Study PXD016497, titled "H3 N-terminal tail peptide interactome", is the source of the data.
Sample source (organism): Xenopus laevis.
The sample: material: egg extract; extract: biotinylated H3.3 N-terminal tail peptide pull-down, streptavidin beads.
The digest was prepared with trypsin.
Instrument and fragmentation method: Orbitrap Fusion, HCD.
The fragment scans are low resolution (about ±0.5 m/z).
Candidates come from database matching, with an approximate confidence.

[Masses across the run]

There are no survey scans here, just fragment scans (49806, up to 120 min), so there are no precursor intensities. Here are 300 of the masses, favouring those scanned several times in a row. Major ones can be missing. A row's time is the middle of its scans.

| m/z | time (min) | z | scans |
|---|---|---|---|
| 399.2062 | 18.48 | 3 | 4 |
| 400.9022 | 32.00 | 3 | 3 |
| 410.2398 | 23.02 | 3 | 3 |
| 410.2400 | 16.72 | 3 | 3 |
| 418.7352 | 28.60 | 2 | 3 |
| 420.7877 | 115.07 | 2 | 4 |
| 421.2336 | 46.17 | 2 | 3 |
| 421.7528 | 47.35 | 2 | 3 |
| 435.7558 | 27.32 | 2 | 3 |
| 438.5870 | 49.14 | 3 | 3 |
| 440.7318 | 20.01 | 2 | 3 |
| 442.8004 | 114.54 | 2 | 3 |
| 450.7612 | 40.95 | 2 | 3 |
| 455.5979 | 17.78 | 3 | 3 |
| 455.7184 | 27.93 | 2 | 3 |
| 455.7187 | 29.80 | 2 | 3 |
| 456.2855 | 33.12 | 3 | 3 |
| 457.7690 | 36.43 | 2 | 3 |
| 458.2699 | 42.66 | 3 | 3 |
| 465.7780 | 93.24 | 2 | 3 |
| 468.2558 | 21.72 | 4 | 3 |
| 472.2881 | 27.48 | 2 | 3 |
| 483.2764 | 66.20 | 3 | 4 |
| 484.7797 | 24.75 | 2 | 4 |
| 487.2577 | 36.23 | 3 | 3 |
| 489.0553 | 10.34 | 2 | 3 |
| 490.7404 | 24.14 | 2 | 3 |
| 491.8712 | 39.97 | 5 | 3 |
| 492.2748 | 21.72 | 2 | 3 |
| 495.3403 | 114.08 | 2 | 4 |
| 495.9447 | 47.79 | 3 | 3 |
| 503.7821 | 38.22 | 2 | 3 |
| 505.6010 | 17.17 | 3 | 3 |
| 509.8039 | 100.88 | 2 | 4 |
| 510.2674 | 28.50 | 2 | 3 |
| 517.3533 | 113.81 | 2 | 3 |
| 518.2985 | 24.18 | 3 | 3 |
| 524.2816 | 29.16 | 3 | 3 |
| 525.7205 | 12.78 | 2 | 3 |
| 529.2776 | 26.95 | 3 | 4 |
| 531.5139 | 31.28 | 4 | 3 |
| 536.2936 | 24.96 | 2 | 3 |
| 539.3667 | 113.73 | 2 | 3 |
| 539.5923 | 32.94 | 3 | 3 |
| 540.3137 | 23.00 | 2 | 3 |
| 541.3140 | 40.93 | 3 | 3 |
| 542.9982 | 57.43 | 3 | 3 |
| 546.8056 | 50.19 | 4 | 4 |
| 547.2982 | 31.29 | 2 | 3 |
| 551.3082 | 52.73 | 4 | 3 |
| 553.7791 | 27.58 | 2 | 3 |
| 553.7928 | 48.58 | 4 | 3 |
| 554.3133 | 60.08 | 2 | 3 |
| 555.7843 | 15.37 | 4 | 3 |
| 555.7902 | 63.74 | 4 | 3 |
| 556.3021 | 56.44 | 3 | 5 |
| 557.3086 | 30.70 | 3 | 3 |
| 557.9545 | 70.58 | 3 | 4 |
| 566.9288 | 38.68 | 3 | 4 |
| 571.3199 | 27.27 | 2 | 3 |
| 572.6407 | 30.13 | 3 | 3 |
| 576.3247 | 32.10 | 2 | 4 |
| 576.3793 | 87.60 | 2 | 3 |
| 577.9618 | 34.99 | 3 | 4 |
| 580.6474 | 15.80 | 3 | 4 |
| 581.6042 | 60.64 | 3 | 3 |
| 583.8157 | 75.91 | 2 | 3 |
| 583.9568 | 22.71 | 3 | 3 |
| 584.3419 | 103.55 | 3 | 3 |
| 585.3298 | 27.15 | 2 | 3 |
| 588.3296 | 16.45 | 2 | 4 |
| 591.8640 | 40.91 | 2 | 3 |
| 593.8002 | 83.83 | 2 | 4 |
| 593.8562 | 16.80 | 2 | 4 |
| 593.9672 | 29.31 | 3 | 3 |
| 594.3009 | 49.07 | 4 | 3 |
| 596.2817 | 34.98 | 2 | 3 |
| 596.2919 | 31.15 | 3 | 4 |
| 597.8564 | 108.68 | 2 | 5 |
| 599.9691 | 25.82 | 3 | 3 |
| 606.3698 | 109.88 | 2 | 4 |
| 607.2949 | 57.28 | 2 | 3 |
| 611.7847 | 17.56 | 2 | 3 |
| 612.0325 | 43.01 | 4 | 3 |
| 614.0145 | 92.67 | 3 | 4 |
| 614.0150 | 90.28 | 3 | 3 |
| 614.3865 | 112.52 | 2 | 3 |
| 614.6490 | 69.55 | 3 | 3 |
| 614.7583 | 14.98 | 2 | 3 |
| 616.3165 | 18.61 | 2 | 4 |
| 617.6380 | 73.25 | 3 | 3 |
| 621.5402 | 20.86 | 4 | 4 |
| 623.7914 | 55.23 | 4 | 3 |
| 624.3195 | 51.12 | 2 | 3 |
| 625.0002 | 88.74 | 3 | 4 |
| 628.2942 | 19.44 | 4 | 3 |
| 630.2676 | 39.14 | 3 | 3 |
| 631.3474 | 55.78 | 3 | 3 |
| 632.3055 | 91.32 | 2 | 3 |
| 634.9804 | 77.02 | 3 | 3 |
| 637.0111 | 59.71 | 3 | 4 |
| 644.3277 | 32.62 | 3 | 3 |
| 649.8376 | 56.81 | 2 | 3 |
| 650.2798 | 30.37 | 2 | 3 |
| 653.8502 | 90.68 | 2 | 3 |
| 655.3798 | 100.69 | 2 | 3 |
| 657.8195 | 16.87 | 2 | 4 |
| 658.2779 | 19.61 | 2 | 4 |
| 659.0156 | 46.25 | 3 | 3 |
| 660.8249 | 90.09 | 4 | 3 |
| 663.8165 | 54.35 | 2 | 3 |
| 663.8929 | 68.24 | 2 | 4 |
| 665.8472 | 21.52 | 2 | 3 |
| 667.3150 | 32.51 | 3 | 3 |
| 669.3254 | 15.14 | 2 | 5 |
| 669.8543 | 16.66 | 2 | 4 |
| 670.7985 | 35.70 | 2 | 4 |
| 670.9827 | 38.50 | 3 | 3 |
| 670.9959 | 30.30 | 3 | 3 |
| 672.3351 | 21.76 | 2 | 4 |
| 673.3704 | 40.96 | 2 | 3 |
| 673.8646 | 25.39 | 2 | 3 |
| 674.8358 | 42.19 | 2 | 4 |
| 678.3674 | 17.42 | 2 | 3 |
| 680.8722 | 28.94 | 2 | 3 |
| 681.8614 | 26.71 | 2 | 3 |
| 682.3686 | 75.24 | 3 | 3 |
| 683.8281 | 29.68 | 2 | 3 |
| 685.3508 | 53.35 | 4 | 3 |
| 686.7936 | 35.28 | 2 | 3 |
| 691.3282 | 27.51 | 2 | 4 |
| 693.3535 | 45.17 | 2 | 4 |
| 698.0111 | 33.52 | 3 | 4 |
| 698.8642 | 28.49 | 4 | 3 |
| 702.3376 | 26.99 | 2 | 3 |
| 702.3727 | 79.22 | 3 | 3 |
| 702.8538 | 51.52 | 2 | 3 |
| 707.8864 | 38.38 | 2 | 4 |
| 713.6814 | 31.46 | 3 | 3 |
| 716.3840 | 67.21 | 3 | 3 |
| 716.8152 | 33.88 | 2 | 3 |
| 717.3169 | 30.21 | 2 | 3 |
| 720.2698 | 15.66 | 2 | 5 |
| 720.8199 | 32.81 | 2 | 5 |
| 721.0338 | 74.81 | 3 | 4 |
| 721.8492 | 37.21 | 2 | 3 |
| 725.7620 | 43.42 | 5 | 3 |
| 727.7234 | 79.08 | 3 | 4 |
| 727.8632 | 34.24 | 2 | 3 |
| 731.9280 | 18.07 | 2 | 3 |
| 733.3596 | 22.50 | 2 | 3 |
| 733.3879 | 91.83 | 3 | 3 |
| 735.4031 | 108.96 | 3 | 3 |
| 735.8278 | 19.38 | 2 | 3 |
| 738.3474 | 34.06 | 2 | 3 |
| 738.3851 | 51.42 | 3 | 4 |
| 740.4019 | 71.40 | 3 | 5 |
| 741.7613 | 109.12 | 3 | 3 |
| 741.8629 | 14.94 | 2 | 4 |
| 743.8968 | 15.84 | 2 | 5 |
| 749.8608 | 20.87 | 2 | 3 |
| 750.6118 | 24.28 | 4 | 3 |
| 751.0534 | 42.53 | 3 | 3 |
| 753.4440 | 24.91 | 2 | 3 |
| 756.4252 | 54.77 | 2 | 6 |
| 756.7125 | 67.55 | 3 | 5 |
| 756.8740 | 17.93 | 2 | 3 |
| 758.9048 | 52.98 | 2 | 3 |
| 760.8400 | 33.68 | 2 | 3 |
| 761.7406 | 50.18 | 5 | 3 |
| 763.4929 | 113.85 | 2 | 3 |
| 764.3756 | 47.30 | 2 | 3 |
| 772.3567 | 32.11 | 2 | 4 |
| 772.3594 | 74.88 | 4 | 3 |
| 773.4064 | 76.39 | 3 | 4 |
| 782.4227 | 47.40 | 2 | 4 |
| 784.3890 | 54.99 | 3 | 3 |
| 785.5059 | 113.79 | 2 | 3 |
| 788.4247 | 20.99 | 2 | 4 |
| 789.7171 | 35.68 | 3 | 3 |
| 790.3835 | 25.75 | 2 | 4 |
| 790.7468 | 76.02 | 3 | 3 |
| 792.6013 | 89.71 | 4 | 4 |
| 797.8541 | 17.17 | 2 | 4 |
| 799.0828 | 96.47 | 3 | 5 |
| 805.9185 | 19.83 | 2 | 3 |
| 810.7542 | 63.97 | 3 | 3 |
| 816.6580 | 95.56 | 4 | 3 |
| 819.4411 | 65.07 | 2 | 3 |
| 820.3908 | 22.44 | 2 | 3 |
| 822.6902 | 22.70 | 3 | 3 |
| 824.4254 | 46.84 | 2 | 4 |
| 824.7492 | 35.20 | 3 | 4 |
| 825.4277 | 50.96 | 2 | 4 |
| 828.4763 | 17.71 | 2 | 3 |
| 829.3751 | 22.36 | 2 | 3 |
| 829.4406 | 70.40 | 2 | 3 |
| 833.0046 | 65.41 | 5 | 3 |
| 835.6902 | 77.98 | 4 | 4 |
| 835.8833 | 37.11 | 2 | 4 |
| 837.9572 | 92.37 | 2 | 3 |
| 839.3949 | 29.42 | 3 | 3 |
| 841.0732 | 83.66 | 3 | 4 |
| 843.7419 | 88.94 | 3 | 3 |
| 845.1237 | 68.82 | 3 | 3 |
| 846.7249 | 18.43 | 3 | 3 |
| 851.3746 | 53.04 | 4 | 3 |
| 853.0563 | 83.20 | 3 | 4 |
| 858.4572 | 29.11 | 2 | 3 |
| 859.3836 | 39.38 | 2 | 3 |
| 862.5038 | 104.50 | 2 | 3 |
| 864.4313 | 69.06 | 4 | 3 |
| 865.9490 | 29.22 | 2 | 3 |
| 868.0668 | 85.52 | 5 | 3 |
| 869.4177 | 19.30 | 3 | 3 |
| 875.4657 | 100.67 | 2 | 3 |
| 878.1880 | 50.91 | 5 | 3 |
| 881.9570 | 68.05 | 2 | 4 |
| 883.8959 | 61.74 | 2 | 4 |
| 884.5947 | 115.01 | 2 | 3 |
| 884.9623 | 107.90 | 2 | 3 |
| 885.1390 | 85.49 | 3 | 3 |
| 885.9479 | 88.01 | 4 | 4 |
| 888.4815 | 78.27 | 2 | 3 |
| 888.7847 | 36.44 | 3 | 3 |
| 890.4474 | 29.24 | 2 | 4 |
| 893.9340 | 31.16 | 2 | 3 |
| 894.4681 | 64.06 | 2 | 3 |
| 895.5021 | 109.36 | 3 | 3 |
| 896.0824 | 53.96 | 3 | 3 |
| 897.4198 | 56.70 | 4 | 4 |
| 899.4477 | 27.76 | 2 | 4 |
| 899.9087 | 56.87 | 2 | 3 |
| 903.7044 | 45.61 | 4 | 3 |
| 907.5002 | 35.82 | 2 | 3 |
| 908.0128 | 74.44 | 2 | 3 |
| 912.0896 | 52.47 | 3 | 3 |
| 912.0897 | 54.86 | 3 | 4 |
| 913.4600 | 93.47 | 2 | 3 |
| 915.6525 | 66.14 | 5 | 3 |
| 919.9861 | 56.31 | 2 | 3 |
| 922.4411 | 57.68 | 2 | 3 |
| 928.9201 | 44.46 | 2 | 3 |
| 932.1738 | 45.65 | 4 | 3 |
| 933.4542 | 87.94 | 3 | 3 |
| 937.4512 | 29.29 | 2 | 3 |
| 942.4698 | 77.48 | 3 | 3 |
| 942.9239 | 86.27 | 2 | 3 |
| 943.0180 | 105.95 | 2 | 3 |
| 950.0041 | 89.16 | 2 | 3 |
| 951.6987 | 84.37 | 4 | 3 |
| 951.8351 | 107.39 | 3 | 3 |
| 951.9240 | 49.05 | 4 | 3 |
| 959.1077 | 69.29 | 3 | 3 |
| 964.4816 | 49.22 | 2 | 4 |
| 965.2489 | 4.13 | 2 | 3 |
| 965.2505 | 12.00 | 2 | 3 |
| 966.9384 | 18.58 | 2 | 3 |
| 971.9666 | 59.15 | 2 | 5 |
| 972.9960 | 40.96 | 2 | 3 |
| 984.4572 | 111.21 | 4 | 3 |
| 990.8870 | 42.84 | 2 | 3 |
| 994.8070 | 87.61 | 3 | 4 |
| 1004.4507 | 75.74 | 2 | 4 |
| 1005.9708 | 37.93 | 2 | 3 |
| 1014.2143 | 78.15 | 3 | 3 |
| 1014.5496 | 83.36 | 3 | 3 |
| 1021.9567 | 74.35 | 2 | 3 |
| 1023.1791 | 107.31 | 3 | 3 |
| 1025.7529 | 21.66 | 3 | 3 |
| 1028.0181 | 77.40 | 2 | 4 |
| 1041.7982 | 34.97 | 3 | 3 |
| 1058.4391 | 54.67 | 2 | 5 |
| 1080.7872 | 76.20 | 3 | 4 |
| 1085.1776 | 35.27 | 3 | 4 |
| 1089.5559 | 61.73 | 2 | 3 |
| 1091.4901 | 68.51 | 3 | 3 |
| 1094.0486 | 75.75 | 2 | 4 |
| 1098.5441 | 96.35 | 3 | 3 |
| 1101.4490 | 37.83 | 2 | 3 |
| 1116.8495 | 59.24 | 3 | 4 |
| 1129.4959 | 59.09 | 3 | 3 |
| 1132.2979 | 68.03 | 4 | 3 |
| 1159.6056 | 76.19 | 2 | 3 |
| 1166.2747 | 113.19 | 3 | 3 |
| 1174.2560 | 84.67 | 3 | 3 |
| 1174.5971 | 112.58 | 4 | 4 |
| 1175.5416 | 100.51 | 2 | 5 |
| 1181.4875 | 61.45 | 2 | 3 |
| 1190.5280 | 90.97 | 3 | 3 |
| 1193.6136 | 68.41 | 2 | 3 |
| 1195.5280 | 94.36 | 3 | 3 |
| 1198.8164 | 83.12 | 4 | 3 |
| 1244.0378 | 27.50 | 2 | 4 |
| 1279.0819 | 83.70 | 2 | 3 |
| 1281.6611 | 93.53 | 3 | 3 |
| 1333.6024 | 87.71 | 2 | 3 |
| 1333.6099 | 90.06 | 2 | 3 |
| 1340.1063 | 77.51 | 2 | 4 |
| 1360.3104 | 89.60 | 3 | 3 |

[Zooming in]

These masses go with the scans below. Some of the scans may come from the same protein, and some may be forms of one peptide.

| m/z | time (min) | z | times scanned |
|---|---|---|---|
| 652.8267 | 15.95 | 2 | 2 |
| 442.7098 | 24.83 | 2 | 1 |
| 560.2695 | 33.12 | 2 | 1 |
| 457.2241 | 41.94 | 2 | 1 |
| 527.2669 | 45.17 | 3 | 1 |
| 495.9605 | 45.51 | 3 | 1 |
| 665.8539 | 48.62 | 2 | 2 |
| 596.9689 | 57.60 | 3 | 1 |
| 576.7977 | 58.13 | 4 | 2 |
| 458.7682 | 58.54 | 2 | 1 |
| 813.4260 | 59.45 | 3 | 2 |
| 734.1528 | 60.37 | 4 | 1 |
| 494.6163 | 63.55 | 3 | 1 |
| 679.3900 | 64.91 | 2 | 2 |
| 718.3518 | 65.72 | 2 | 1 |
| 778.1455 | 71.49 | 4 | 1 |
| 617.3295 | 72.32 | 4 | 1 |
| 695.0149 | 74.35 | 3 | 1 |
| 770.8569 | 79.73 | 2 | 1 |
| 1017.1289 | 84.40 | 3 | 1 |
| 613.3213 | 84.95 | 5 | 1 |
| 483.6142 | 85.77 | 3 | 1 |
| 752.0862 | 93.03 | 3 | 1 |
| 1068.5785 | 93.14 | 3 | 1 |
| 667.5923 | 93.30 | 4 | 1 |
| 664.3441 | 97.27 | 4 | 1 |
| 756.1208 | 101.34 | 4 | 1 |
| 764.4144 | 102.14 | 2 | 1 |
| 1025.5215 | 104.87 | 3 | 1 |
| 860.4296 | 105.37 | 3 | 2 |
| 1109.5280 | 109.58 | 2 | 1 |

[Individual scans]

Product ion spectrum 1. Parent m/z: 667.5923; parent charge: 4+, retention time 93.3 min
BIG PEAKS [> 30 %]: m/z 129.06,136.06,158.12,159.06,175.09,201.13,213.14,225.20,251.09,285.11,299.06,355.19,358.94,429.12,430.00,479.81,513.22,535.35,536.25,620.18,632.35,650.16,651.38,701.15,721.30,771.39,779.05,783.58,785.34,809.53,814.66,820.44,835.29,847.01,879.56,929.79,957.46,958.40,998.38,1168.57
Candidate: VQAERPDAMLGVVCGALHVADVNFR (prob. 0.99)
Source protein: a variant or close relative of acetyl-CoA carboxylase (acaca.S, A0A1L8H7I7)
Interpreted peaks: y_4 = 535.35, y_6 = 721.30, y_8 = 957.46, y_15++ = 779.05, y_7 = 820.44, y_16++ = 835.29, y_13++ = 701.15, b_9 = 998.38, y_5 = 650.16, y_1 = 175.09, y_8 M+1 = 958.40, y_4 M+1 = 536.25, b_3 = 299.06, b_11 = 1168.57

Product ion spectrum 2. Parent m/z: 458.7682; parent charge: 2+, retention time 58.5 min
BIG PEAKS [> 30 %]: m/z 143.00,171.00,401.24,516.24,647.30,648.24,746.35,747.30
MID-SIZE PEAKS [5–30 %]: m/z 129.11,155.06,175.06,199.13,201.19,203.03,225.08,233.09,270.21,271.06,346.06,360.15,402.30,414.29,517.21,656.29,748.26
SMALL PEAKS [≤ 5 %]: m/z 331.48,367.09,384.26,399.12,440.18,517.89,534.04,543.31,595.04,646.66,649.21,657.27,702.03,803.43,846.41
Candidate: AVVMDLLR (prob. 0.99)
Source protein: acetyl-CoA carboxylase (acaca.S, A0A1L8H7I7)
Interpreted peaks: a_2 = 143.00, y_6 = 746.35, y_5 = 647.30, b_2 = 171.00, y_4 = 516.24, y_3 = 401.24, y_5 M+1 = 648.24, y_1 = 175.06, y_4 M+1 = 517.21, y_3 M+1 = 402.30, y_3-NH3 = 384.26

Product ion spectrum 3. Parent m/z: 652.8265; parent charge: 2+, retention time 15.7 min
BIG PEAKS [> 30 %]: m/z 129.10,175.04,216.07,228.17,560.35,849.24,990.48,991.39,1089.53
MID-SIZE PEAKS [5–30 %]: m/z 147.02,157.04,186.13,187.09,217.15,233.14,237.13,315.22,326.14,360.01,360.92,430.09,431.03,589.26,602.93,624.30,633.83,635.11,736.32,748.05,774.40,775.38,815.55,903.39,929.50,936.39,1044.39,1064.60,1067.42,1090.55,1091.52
Candidate: TNVSEDVAQSVR (prob. 0.99)
Source protein: Triosephosphate isomerase (tpi1.L, A0A1L8FIG2)
Interpreted peaks: y_9 = 990.48, b_2 = 216.07, y_9 M+1 = 991.39, y_1 = 175.04, y_10 = 1089.53, y_5 = 560.35, y_8 = 903.39, y_7 = 774.40, b_3 = 315.22, y_10 M+1 = 1090.55, y_1-H2O = 157.04, y_7 M+1 = 775.38

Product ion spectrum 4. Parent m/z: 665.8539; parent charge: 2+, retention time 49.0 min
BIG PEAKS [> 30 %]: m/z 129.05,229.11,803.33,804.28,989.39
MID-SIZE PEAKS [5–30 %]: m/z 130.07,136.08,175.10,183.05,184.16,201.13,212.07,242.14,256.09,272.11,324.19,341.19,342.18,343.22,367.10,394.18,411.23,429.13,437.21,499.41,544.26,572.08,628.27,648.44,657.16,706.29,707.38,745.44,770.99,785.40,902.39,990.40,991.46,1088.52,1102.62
Candidate: NNLSVPPEIYGK (prob. 0.99)
Source protein: a variant or close relative of acetyl-CoA carboxylase (acaca.S, A0A1L8H7I7)
Interpreted peaks: y_7 = 803.33, b_2 = 229.11, y_7 M+1 = 804.28, y_9 = 989.39, y_1-H2O = 129.05, b_3 = 342.18, y_9 M+1 = 990.40, immonium Y = 136.08, b_4-H2O = 411.23, b_2-NH3 = 212.07, a_2 = 201.13, b_3-H2O = 324.19, y_3 = 367.10, y_6 = 706.29, y_8 = 902.39, y_10 = 1102.62, y_7-H2O = 785.40, b_4 = 429.13

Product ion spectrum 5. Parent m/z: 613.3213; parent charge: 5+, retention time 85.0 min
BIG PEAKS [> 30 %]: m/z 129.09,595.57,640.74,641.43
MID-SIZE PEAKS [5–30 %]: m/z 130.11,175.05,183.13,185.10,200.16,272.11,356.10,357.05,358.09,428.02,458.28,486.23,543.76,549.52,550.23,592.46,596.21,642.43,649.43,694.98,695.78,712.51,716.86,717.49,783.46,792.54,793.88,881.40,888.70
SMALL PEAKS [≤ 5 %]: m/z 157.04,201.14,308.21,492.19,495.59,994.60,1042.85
Candidate: no peptide assigned

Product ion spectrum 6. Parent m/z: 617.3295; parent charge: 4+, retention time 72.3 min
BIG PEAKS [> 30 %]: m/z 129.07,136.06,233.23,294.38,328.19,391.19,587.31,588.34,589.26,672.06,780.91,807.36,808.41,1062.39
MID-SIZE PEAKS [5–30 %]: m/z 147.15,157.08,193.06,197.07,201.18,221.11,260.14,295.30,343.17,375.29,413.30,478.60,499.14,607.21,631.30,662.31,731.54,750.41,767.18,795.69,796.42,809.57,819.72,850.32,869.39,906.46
Candidate: GYVKDVDDGLKAAEVVGYPVMIK (prob. 0.99)
Source protein: a variant or close relative of acetyl-CoA carboxylase (acaca.S, A0A1L8H7I7)
Interpreted peaks: immonium Y = 136.06, y_1-H2O = 129.07, y_5 = 587.31, y_7 = 807.36, b_15++ = 780.91, y_5++ = 294.38, b_10 = 1062.39, y_3 = 391.19, a_2 = 193.06, y_6 = 750.41, y_2 = 260.14, b_14++ = 731.54, y_8 = 906.46, b_2 = 221.11, b_6 = 662.31, b_12++ = 631.30, y_1 = 147.15

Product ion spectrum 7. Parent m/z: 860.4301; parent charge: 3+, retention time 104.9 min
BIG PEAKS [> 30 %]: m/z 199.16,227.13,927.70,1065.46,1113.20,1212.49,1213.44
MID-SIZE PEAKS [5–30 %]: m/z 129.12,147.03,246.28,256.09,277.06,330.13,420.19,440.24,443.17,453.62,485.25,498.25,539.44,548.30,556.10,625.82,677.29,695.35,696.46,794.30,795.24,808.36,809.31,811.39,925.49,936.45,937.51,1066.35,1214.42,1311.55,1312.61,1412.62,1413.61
Candidate: IIEEAPASIATATVFEQMEQCAVK (prob. 0.99)
Source protein: acetyl-CoA carboxylase (acaca.S, A0A1L8H7I7)
Interpreted peaks: a_2 = 199.16, y_10 = 1212.49, y_9 = 1065.46, b_2 = 227.13, y_8 = 936.45, y_5 = 548.30, y_1 = 147.03, y_9 M+1 = 1066.35, b_4 = 485.25, y_6 = 677.29, y_7 = 808.36, y_11 = 1311.55, y_4 = 420.19, b_10++ = 498.25, y_8 M+1 = 937.51, b_13-H2O++ = 625.82, y_12 = 1412.62, y_2 = 246.28, b_8 = 811.39, y_11 M+1 = 1312.61, y_1-H2O = 129.12

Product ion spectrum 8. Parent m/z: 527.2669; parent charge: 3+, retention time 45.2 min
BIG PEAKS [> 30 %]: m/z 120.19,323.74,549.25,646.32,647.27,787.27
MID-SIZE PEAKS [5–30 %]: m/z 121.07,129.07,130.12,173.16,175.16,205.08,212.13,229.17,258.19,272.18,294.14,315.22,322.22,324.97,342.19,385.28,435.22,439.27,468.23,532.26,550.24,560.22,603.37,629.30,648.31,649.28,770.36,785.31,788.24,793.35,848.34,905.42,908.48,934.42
Candidate: KVNNSEDFPNLFR (prob. 0.99)
Source protein: a variant or close relative of acetyl-CoA carboxylase (acaca.S, A0A1L8H7I7)
Interpreted peaks: y_5 = 646.32, b_7 = 787.27, y_5++ = 323.74, y_4 = 549.25, immonium F = 120.19, y_5 M+1 = 647.27, b_7 M+1 = 788.24, y_3 = 435.22, y_4 M+1 = 550.24, y_1 = 175.16, y_2 = 322.22, y_4-NH3 = 532.26, b_4-NH3 = 439.27, y_5-NH3 = 629.30, y_7 = 908.48, b_8 = 934.42, b_5++ = 272.18, b_3 = 342.19, y_6 = 793.35, b_7-H2O++ = 385.28

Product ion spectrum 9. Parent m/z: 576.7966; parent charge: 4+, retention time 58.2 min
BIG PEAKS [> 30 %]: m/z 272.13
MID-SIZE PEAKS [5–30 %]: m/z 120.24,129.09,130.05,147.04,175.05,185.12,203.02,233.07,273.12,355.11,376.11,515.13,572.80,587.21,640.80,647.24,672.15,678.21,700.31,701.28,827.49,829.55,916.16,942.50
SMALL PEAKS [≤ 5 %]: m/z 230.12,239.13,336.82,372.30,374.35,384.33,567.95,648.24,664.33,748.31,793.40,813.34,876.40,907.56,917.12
Candidate: DSIDRLIEFTHTKTPYDPR (prob. 0.99)
Source protein: a variant or close relative of acetyl-CoA carboxylase (acaca.S, A0A1L8H7I7)
Interpreted peaks: y_2 = 272.13, y_1 = 175.05, y_5 = 647.24, b_6 = 700.31, b_5 = 587.21, b_8 = 942.50, b_2 = 203.02, b_14++ = 829.55, b_11++ = 664.33, y_5 M+1 = 648.24, y_7 = 876.40, b_7 = 813.34, y_6 = 748.31

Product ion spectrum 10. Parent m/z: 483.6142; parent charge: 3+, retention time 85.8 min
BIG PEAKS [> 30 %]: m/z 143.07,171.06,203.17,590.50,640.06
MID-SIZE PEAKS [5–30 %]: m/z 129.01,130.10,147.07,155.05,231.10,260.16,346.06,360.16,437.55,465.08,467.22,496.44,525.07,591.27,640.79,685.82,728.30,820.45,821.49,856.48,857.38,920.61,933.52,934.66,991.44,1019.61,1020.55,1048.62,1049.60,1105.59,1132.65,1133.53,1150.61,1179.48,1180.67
Against scan 2, the neutral mass is about 532.30 Da heavier. The peaks in common include scan 2's b_2. Moved by the same mass: that scan's y_3 to 933.52 (y_7 here), y_4 to 1048.62 (y_8 here), y_5 to 1179.48 (y_9 here).
Candidate: AVVMDLLRQYLK (prob. 0.99)
Source protein: acetyl-CoA carboxylase (acaca.S, A0A1L8H7I7)
Interpreted peaks: a_2 = 143.07, y_10++ = 640.06, y_9++ = 590.50, b_2 = 171.06, y_1-H2O = 129.01, y_1 = 147.07, y_8 = 1048.62, y_7++ = 467.22, y_7 = 933.52, y_8++ = 525.07, y_6 = 820.45, y_9 = 1179.48, y_2 = 260.16, y_7 M+1 = 934.66

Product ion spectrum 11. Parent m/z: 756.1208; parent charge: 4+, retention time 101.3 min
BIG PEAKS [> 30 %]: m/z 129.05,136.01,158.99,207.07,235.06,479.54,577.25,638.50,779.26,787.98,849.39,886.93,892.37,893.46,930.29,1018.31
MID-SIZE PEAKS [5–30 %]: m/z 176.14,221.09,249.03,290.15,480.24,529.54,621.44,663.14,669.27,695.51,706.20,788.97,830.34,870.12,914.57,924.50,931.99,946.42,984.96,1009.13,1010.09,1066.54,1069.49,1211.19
Candidate: AYLWDNNKDVVEWLEKQLAEEDGTR (prob. 0.90)
Source protein: a variant or close relative of acetyl-CoA carboxylase (acaca.S, A0A1L8H7I7)
Interpreted peaks: immonium Y = 136.01, a_2 = 207.07, b_2 = 235.06, immonium W = 158.99, y_5 = 577.25, y_22+++ = 892.37, y_11++ = 638.50, y_9 = 1018.31, y_13++ = 787.98, y_6 = 706.20, y_21+++ = 830.34, y_17++ = 1009.13, b_17++ = 1066.54

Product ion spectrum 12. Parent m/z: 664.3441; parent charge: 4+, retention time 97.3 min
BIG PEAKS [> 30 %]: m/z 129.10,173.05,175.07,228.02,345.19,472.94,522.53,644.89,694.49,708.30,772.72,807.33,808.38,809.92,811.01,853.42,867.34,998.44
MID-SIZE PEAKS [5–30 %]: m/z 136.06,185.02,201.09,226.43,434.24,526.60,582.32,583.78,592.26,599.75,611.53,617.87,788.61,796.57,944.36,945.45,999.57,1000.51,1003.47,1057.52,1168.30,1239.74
Candidate: VQAERPDAMLGVVCGALHVADVTFR (prob. 0.99)
Source protein: acetyl-CoA carboxylase (acaca.S, A0A1L8H7I7)
Interpreted peaks: y_23+++ = 809.92, y_15++ = 772.72, y_12++ = 644.89, y_6 = 708.30, y_7 = 807.33, b_2 = 228.02, b_9 = 998.44, y_13++ = 694.49, b_8 = 867.34, y_8++ = 472.94, y_1 = 175.07, b_20-H2O++ = 1000.51, y_8 = 944.36, y_9 = 1057.52, b_8++ = 434.24, b_9 M+1 = 999.57

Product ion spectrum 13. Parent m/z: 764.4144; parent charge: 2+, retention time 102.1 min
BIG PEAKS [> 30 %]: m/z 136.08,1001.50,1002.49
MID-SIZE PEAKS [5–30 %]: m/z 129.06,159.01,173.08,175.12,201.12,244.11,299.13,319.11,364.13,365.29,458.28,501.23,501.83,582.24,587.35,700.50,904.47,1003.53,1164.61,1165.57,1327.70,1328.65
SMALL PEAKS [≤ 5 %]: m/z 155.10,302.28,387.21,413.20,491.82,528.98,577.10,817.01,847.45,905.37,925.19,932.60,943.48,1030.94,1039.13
Candidate: SLYYPGFLEALVR (prob. 0.99)
Source protein: Eukaryotic translation initiation factor 3 subunit J (eif3j.L, A0A8J0URN2)
Interpreted peaks: y_9 = 1001.50, immonium Y = 136.08, y_9 M+1 = 1002.49, b_3 = 364.13, b_2 = 201.12, a_2 = 173.08, y_10 = 1164.61, y_9++ = 501.23, y_10 M+1 = 1165.57, y_8 = 904.47, y_6 = 700.50, y_11 = 1327.70, b_3 M+1 = 365.29, y_4 = 458.28, y_1 = 175.12, y_11 M+1 = 1328.65, y_5 = 587.35, y_8 M+1 = 905.37, y_3 = 387.21, y_7 = 847.45

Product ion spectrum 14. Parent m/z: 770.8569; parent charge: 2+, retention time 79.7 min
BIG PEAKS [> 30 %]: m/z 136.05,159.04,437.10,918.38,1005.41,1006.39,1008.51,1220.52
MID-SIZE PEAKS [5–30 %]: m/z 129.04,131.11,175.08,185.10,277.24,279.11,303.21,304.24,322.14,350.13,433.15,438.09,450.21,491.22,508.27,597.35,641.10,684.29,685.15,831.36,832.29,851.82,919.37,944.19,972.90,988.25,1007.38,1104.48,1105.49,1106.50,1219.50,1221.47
Candidate: SAYDVSSFSFFQR (prob. 0.99)
Source protein: Synaptobrevin homolog YKT6-B (ykt6-b, Q32N70) (or a close relative)
Interpreted peaks: y_8 = 1005.41, immonium Y = 136.05, y_7 = 918.38, b_4 = 437.10, b_2 = 159.04, b_11-H2O = 1220.52, y_9 = 1104.48, y_7 M+1 = 919.37, y_10 = 1219.50, y_6 = 831.36, y_5 = 684.29, a_2 = 131.11, y_1 = 175.08, b_4 M+1 = 438.09, b_11-H2O M+1 = 1221.47, b_3 = 322.14, y_2 = 303.21, y_4 = 597.35, y_3-NH3 = 433.15, a_5 = 508.27, y_3 = 450.21

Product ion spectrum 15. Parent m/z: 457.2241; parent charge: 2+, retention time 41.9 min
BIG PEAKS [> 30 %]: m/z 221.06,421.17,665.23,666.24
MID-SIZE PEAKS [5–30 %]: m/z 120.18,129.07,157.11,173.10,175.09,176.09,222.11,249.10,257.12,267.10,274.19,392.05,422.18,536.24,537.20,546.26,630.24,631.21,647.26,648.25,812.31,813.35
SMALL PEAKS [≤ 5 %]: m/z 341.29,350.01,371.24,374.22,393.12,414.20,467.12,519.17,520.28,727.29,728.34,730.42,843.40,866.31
Candidate: TFEDFVR (prob. 0.99)
Source protein: acetyl-CoA carboxylase (acaca.S, A0A1L8H7I7)
Interpreted peaks: a_2 = 221.06, y_5 = 665.23, y_3 = 421.17, y_4 = 536.24, y_1 = 175.09, b_2 = 249.10, y_4 M+1 = 537.20, immonium F = 120.18, y_5-H2O = 647.26, y_1-H2O = 157.11, y_6 = 812.31, y_3 M+1 = 422.18, y_2-NH3 = 257.12, y_2 = 274.19, y_4-NH3 = 519.17

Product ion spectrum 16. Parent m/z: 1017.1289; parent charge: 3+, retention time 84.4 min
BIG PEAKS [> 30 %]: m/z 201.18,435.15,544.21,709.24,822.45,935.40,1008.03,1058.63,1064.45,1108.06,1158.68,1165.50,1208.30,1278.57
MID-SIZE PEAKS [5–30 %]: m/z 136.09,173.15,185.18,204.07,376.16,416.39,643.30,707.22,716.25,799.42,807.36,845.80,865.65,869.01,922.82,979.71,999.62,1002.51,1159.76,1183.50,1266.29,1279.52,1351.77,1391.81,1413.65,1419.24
Candidate: EAFGDDVTVTGIDAMNPSTREDFTEFGK (prob. 0.90)
Source protein: Eukaryotic translation initiation factor 3 subunit J (eif3j.L, A0A8J0URN2)
Interpreted peaks: y_21++ = 1158.68, y_19++ = 1058.63, y_20++ = 1108.06, y_22++ = 1208.30, y_18++ = 1008.03, b_2 = 201.18, y_2 = 204.07, y_12 = 1413.65, b_14 = 1391.81, y_15++ = 865.65, a_2 = 173.15, y_12++ = 707.22, a_8 = 807.36, y_25++ = 1351.77, y_16++ = 922.82, y_17++ = 979.71, b_7-H2O = 716.25

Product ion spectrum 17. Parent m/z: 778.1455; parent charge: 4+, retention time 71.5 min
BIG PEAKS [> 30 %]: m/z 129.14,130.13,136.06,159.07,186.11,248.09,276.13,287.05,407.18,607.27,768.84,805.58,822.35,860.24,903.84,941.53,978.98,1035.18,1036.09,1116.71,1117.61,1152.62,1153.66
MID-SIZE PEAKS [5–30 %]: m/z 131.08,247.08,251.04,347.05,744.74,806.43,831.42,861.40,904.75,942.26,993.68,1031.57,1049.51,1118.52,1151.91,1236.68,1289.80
Candidate: TGQIMFQAYGDKQGPLHGMLINTPYVTK as its M+1 isotope (prob. 0.70) or TGQIMFQ[Deamidated]AYGDKQGPLHGMLINTPYVTK (prob. 0.10)
Source protein: acetyl-CoA carboxylase (acaca.S, A0A1L8H7I7), if the peptide is right
Interpreted peaks (first sequence): b_3 = 287.05, y_24+++ = 903.84, y_19++ = 1035.18, b_2 = 159.07, y_23+++ or b_8-NH3 = 860.24, y_25+++ = 941.53, y_20++ = 1116.71, y_7 = 822.35, y_5 = 607.27, immonium Y = 136.06, y_2 = 248.09, y_3 = 347.05, y_21++ = 1151.91, y_11 = 1236.68, y_23++ = 1289.80, y_20+++ = 744.74

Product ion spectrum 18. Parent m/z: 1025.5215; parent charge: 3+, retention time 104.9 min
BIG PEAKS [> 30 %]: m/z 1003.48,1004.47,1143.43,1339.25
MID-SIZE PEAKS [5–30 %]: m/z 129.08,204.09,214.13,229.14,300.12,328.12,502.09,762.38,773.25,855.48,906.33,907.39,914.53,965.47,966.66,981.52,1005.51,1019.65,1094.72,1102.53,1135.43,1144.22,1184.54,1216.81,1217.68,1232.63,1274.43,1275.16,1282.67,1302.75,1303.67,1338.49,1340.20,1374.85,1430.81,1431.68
Candidate: VNNAEDFPNLFRQVQAEVPGSPIFVMR (prob. 0.99)
Source protein: acetyl-CoA carboxylase (acaca.S, A0A1L8H7I7)
Interpreted peaks: y_9 = 1003.48, y_20++ = 1143.43, y_9 M+1 = 1004.47, y_22++ = 1274.43, y_21++ = 1216.81, y_17++ = 981.52, y_25++ = 1431.68, y_10 = 1102.53, b_2 = 214.13, y_12 = 1302.75, y_13 = 1430.81, b_3 = 328.12, b_7-NH3 or b_13++ = 773.25, y_6 = 762.38, y_8 = 906.33, y_12 M+1 = 1303.67, y_9++ = 502.09, y_19++ = 1094.72, a_3 = 300.12, y_23++ = 1338.49, precursor-H2O+++ = 1019.65

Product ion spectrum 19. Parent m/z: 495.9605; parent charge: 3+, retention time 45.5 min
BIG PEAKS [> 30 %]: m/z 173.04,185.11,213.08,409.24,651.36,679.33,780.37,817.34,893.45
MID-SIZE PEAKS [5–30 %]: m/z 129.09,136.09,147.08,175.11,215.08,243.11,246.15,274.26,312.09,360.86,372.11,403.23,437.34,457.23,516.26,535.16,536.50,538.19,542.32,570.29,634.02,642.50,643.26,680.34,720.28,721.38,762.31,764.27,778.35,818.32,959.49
Candidate: KTNLIVPPEIYAK (prob. 0.99)
Source protein: acetyl-CoA carboxylase (acaca.S, A0A1L8H7I7)
Interpreted peaks: y_7++ = 409.24, b_2-NH3 = 213.08, y_12++ = 679.33, b_3++ = 173.04, y_7 = 817.34, b_6-H2O = 651.36, y_6 = 720.28, y_1-H2O = 129.09, b_4 = 457.23, b_5 = 570.29, y_7 M+1 = 818.32, y_1 = 147.08, immonium Y = 136.09, y_5++ = 312.09, y_6++ = 360.86, y_6 M+1 = 721.38, a_5 = 542.32

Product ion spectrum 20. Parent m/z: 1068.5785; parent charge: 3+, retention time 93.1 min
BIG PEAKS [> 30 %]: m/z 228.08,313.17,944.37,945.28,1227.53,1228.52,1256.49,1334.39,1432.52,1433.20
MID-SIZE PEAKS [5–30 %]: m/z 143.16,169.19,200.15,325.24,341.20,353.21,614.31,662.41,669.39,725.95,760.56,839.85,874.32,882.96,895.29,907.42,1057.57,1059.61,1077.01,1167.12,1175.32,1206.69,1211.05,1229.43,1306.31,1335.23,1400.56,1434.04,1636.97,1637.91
Candidate: LGGIPVGVVAVETRTVELSVPADPANLDSEAK (prob. 0.90)
Source protein: acetyl-CoA carboxylase (acaca.S, A0A1L8H7I7)
Interpreted peaks: y_28++ = 1432.52, y_9 = 944.37, y_12 = 1227.53, a_4 = 313.17, y_12 M+1 = 1228.52, y_26++ = 1334.39, b_3 = 228.08, y_24++ = 1256.49, y_9 M+1 = 945.28, y_23++ = 1206.69, y_12++ = 614.31, a_2 = 143.16, b_4 = 341.20, y_6 = 662.41, a_3 or y_2-H2O = 200.15, y_10 = 1059.61, b_17++ = 839.85

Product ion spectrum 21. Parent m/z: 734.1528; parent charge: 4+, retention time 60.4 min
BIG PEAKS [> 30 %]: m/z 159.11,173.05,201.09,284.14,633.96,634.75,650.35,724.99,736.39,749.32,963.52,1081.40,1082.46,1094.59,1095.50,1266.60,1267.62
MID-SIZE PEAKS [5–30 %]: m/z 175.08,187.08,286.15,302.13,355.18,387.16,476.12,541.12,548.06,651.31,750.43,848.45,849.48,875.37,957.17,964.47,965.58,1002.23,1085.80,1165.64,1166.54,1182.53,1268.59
Candidate: RIPVQAVWAGWGHASENPKLPELLHK (prob. 0.60)
Source protein: acetyl-CoA carboxylase (acaca.S, A0A1L8H7I7), if the peptide is right
Interpreted peaks: y_2 = 284.14, immonium W = 159.11, y_6 = 736.39, y_7 = 849.48, y_17++ = 957.17, b_8++ = 476.12, y_19++ = 1085.80

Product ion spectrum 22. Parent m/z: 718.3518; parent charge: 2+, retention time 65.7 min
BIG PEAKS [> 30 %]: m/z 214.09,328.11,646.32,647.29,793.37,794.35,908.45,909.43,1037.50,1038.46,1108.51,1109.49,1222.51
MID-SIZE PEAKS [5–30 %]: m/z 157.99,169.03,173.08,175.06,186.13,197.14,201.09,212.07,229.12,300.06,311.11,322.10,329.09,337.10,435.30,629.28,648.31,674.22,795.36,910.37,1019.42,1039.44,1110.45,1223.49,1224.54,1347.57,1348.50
Candidate: VNNAEDFPNLFR (prob. 0.99)
Source protein: acetyl-CoA carboxylase (acaca.S, A0A1L8H7I7)
Interpreted peaks: y_5 = 646.32, y_6 = 793.37, y_8 = 1037.50, y_7 = 908.45, y_5 M+1 = 647.29, y_8 M+1 = 1038.46, y_6 M+1 = 794.35, b_2 = 214.09, y_7 M+1 = 909.43, b_3 = 328.11, y_9 = 1108.51, y_10 = 1222.51, y_10 M+1 = 1223.49, b_3-NH3 = 311.11, a_3 = 300.06, y_1 = 175.06, a_2 = 186.13, b_2-NH3 = 197.14, y_2 = 322.10, y_5-NH3 = 629.28, y_1-NH3 = 157.99, y_3 = 435.30, y_8-H2O = 1019.42

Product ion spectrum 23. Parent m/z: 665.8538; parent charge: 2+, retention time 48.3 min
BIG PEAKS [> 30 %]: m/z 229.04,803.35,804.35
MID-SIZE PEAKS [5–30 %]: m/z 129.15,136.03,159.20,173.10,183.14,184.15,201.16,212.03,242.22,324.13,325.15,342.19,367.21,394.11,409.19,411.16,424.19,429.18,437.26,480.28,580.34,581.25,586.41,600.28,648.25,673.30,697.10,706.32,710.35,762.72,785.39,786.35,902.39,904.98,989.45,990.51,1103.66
Same precursor as scan 4. Shared peaks include scan 4's b_2, b_3, b_4, y_3, y_6, y_7, y_8 and y_9.
Candidate: NNLSVPPEIYGK (prob. 0.99)
Source protein: a variant or close relative of acetyl-CoA carboxylase (acaca.S, A0A1L8H7I7)
Interpreted peaks: y_7 = 803.35, y_7 M+1 = 804.35, b_2 = 229.04, y_1-H2O = 129.15, b_3 = 342.19, b_4-H2O = 411.16, y_9 = 989.45, b_2-NH3 = 212.03, y_9 M+1 = 990.51, a_2 = 201.16, y_3 = 367.21, b_3-H2O = 324.13, y_6 = 706.32, y_7-H2O = 785.39, immonium Y = 136.03, y_4 = 480.28, b_4 = 429.18, y_8 = 902.39

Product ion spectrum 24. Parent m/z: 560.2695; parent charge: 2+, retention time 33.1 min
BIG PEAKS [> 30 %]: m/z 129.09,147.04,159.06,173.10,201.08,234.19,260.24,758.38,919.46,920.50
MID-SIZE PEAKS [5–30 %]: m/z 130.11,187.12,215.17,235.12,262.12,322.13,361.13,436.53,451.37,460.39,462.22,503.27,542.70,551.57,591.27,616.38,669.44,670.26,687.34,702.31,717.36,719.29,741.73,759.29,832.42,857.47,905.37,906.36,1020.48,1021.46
Candidate: VDWQESDLK (prob. 0.99)
Source protein: acetyl-CoA carboxylase (acaca.S, A0A1L8H7I7)
Interpreted peaks: immonium W = 159.06, y_1-H2O = 129.09, y_2 = 260.24, y_1 = 147.04, y_6 = 719.29, y_6-NH3 = 702.31, a_2 = 187.12, y_8 = 1020.48, y_5 = 591.27, y_7 = 905.37, y_4 = 462.22, y_8 M+1 = 1021.46, y_7 M+1 = 906.36, b_2 = 215.17, precursor-H2O++ = 551.57

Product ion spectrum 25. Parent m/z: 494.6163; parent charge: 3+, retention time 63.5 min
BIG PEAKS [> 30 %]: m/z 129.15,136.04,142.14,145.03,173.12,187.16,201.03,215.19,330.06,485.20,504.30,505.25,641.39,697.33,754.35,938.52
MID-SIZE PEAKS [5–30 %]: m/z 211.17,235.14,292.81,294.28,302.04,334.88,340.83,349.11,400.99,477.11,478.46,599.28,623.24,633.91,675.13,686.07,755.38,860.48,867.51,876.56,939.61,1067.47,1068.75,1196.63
Candidate: ITAEEALIHPLFK (prob. 0.99)
Source protein: non-specific serine/threonine protein kinase (XELAEV_18023343mg, A0A974D413)
Interpreted peaks: y_4 = 504.30, a_2 = 187.16, y_5 = 641.39, y_6 = 754.35, y_4 M+1 = 505.25, b_2 = 215.19, y_1-H2O = 129.15, y_8 = 938.52, y_7 = 867.51, y_2 = 294.28, y_10 = 1196.63, y_8 M+1 = 939.61, y_10++ = 599.28, y_6 M+1 = 755.38, y_9 = 1067.47

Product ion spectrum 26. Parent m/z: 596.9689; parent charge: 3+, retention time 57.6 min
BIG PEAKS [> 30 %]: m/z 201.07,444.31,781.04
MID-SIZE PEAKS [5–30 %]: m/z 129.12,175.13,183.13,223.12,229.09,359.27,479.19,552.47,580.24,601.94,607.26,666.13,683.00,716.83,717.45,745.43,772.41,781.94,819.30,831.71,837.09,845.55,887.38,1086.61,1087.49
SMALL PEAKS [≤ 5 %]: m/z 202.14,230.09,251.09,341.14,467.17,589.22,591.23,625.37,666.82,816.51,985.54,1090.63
Candidate: VEAGTEVTDYRFFVR (prob. 0.99)
Source protein: acetyl-CoA carboxylase (acaca.S, A0A1L8H7I7)
Interpreted peaks: y_13++ = 781.04, y_6++ = 444.31, a_2 = 201.07, y_12++ = 745.43, y_14++ = 845.55, b_2 = 229.09, y_9++ = 601.94, y_1 = 175.13, y_8-NH3 = 1086.61, y_10++ = 666.13, y_8-NH3 M+1 = 1087.49, y_11++ = 716.83, y_8++ = 552.47, y_6 = 887.38, precursor-H2O+++ = 591.23, y_7-NH3 = 985.54

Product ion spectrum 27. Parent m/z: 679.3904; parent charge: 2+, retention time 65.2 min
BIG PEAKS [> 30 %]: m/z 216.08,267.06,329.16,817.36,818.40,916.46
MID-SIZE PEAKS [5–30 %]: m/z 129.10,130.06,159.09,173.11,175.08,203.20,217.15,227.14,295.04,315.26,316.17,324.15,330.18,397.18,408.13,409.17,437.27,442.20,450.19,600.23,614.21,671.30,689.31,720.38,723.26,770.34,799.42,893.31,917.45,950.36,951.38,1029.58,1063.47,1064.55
Compared with scan 19, the neutral mass is about 128.09 Da lighter. Shared peaks include that scan's y_6 and y_7. Shifted by that mass: scan 19's b_4 to 329.16 (b_3 here), b_5 to 442.20 (b_4 here).
Candidate: TNLIVPPEIYAK (prob. 0.90)
Source protein: acetyl-CoA carboxylase (acaca.S, A0A1L8H7I7)
Interpreted peaks: y_7 = 817.36, b_2 = 216.08, b_3 = 329.16, y_7 M+1 = 818.40, y_8 = 916.46, y_8 M+1 = 917.45, y_1-H2O = 129.10, y_9 = 1029.58, y_7-H2O = 799.42, b_4 = 442.20, y_6 = 720.38

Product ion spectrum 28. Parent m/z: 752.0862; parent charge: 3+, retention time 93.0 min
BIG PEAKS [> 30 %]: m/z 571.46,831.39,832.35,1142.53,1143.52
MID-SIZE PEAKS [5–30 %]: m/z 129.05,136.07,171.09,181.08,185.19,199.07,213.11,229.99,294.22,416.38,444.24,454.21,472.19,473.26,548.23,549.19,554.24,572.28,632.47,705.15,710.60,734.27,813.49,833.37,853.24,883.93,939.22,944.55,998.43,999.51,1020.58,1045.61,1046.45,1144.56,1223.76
Candidate: IASSIVAQTAGIPTLPWSGSGLK (prob. 0.90)
Source protein: acetyl-CoA carboxylase (acaca.S, A0A1L8H7I7)
Interpreted peaks: y_8 = 831.39, y_11 = 1142.53, y_8 M+1 = 832.35, b_6 or y_11++ = 571.46, y_8++ = 416.38, b_2 = 185.19, b_11 = 999.51, y_6 = 548.23, y_7 = 734.27, y_10 = 1045.61, b_5-H2O = 454.21, b_5 = 472.19, y_5-NH3 or a_5 = 444.24, y_1-H2O = 129.05, y_9 = 944.55, b_21++ = 998.43, y_10 M+1 = 1046.45

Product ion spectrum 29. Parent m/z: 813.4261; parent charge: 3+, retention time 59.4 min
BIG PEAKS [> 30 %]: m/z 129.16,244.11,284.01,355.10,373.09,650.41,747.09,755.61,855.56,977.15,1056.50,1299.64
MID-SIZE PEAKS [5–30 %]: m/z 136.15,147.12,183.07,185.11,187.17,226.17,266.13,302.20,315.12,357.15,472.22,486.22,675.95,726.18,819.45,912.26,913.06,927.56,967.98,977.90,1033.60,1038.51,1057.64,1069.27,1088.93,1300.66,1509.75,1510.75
Candidate: [Acetyl]-ASTAIENAEPIPSDCKGNLKIPK (prob. 0.99)
Source protein: Density-regulated protein (denr.S, A0A8J0U9Y7)
Interpreted peaks: b_4-H2O = 355.10, y_2 = 244.11, y_12++ = 650.41, b_3-H2O = 284.01, b_4 = 373.09, y_21+++ or y_14-NH3++ = 747.09, y_12 = 1299.64, y_14++ = 755.61, y_1-H2O = 129.16, y_18++ = 977.15, y_16++ = 855.56, b_2-H2O = 183.07, y_14 = 1509.75, y_12 M+1 = 1300.66, y_1 = 147.12, y_19++ = 1033.60, b_19++ = 977.90, y_2-H2O = 226.17, y_20++ = 1069.27, b_21-H2O++ = 1088.93, y_18-H2O++ = 967.98, y_3 = 357.15, b_5 = 486.22, b_4++ = 187.17, y_14 M+1 = 1510.75, b_3 = 302.20

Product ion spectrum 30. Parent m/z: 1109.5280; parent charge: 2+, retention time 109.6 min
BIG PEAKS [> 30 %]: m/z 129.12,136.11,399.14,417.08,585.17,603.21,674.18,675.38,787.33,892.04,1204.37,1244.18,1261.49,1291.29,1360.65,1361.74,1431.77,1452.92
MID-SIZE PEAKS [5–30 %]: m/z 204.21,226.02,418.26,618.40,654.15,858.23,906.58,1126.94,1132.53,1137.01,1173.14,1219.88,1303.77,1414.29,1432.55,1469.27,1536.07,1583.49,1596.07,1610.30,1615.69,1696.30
Candidate: [Acetyl]-ATDSWALAVDEQEAAAETLGK (prob. 0.90)
Source protein: RNA helicase (ddx19b.S, Q7ZWV1)
Interpreted peaks: b_6 = 674.18, b_5-H2O = 585.17, y_1-H2O = 129.12, b_4 = 417.08, b_4-H2O = 399.14, y_12 = 1261.49, y_13 = 1360.65, y_14 = 1431.77, y_13 M+1 = 1361.74, b_5 = 603.21, b_7 = 787.33, y_2 = 204.21, b_8 = 858.23, b_15-NH3 = 1583.49, y_6 = 618.40, y_16 = 1615.69

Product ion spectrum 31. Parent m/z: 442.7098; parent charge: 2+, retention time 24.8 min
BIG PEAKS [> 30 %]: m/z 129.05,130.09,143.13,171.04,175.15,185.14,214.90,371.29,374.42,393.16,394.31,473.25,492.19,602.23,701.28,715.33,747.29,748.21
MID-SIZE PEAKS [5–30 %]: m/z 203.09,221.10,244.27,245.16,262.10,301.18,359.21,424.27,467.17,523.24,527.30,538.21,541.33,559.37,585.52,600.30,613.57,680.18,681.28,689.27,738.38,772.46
Candidate: M[Oxidation]GGMVAFR (prob. 0.90)
Source protein: acetyl-CoA carboxylase (acaca.S, A0A1L8H7I7)
Interpreted peaks: y_1 = 175.15, b_4 or y_3 = 393.16, b_5 or y_4 = 492.19, b_3 = 262.10

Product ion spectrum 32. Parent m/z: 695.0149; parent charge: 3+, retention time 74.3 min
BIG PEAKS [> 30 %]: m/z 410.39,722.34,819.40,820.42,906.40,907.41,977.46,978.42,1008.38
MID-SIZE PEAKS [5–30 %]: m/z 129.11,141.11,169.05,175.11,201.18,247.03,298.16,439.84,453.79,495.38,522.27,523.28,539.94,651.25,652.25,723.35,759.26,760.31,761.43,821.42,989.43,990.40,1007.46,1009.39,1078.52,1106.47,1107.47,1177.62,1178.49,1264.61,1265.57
Candidate: MDLQRDFTVASPAEFVTR (prob. 0.99)
Source protein: acetyl-CoA carboxylase (acaca.S, A0A1L8H7I7)
Interpreted peaks: y_7 = 819.40, y_7 M+1 = 820.42, y_7++ = 410.39, y_8 or b_7 = 906.40, y_9 = 977.46, y_9 M+1 = 978.42, y_6 = 722.34, b_8 = 1007.46, y_5 = 651.25, b_8-H2O = 989.43, y_4 = 522.27, y_11 or b_10 = 1177.62, y_1 = 175.11, b_9 = 1106.47, b_2 = 247.03, y_5 M+1 = 652.25, b_7++ or y_8++ = 453.79, b_9 M+1 = 1107.47, b_11 = 1264.61, b_6 = 759.26

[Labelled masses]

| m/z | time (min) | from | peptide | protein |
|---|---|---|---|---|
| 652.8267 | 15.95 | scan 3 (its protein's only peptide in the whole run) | TNVSEDVAQSVR | tpi1.L (rests on one peptide) |
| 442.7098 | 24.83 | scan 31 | M[Oxidation]GGMVAFR | acaca.S |
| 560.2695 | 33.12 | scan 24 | VDWQESDLK | acaca.S |
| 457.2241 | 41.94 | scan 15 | TFEDFVR | acaca.S |
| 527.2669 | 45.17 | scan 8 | KVNNSEDFPNLFR | a variant or close relative of acaca.S |
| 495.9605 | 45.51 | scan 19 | KTNLIVPPEIYAK | acaca.S |
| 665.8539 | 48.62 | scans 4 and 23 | NNLSVPPEIYGK | a variant or close relative of acaca.S |
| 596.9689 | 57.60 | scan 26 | VEAGTEVTDYRFFVR | acaca.S |
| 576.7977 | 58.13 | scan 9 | DSIDRLIEFTHTKTPYDPR | a variant or close relative of acaca.S |
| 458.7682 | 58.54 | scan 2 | AVVMDLLR | acaca.S |
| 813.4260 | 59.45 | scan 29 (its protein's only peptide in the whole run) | [Acetyl]-ASTAIENAEPIPSDCKGNLKIPK | denr.S (rests on one peptide) |
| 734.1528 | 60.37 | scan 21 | RIPVQAVWAGWGHASENPKLPELLHK (uncertain) | acaca.S, if the peptide is right |
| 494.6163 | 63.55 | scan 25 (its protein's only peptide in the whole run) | ITAEEALIHPLFK | non-specific serine/threonine protein kinase (A0A974D413) (rests on one peptide) |
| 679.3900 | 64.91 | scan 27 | TNLIVPPEIYAK | acaca.S |
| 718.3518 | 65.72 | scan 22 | VNNAEDFPNLFR | acaca.S |
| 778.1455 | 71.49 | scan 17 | TGQIMFQAYGDKQGPLHGMLINTPYVTK as its M+1 isotope (uncertain) | acaca.S, if the peptide is right |
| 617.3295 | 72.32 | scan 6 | GYVKDVDDGLKAAEVVGYPVMIK | a variant or close relative of acaca.S |
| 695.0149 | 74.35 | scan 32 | MDLQRDFTVASPAEFVTR | acaca.S |
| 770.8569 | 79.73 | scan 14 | SAYDVSSFSFFQR | ykt6-b (or a close relative) |
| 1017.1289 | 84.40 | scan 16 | EAFGDDVTVTGIDAMNPSTREDFTEFGK | eif3j.L |
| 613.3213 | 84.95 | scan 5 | unlabelled | - |
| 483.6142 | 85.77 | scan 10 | AVVMDLLRQYLK | acaca.S |
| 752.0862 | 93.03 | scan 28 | IASSIVAQTAGIPTLPWSGSGLK | acaca.S |
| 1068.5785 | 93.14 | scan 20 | LGGIPVGVVAVETRTVELSVPADPANLDSEAK | acaca.S |
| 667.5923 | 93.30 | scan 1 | VQAERPDAMLGVVCGALHVADVNFR | a variant or close relative of acaca.S |
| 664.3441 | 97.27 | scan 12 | VQAERPDAMLGVVCGALHVADVTFR | acaca.S |
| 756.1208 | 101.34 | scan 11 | AYLWDNNKDVVEWLEKQLAEEDGTR | a variant or close relative of acaca.S |
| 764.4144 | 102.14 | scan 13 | SLYYPGFLEALVR | eif3j.L |
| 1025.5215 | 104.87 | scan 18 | VNNAEDFPNLFRQVQAEVPGSPIFVMR | acaca.S |
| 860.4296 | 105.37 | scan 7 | IIEEAPASIATATVFEQMEQCAVK | acaca.S |
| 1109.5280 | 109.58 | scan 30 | [Acetyl]-ATDSWALAVDEQEAAAETLGK | ddx19b.S |

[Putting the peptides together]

- Scans 1, 2, 4, 6, 7, 8, 9, 10, 11, 12, 15, 18, 19, 20, 22, 23, 24, 26, 27, 28, 31 and 32: 21 peptides of acetyl-CoA carboxylase (acaca.S, A0A1L8H7I7) or of its close relatives. Scans 17 and 21 may belong here too.
- Scans 13 and 16: 2 peptides of Eukaryotic translation initiation factor 3 subunit J (eif3j.L, A0A8J0URN2). These scans cover residues 133-160 and 172-184 of its 258 residues.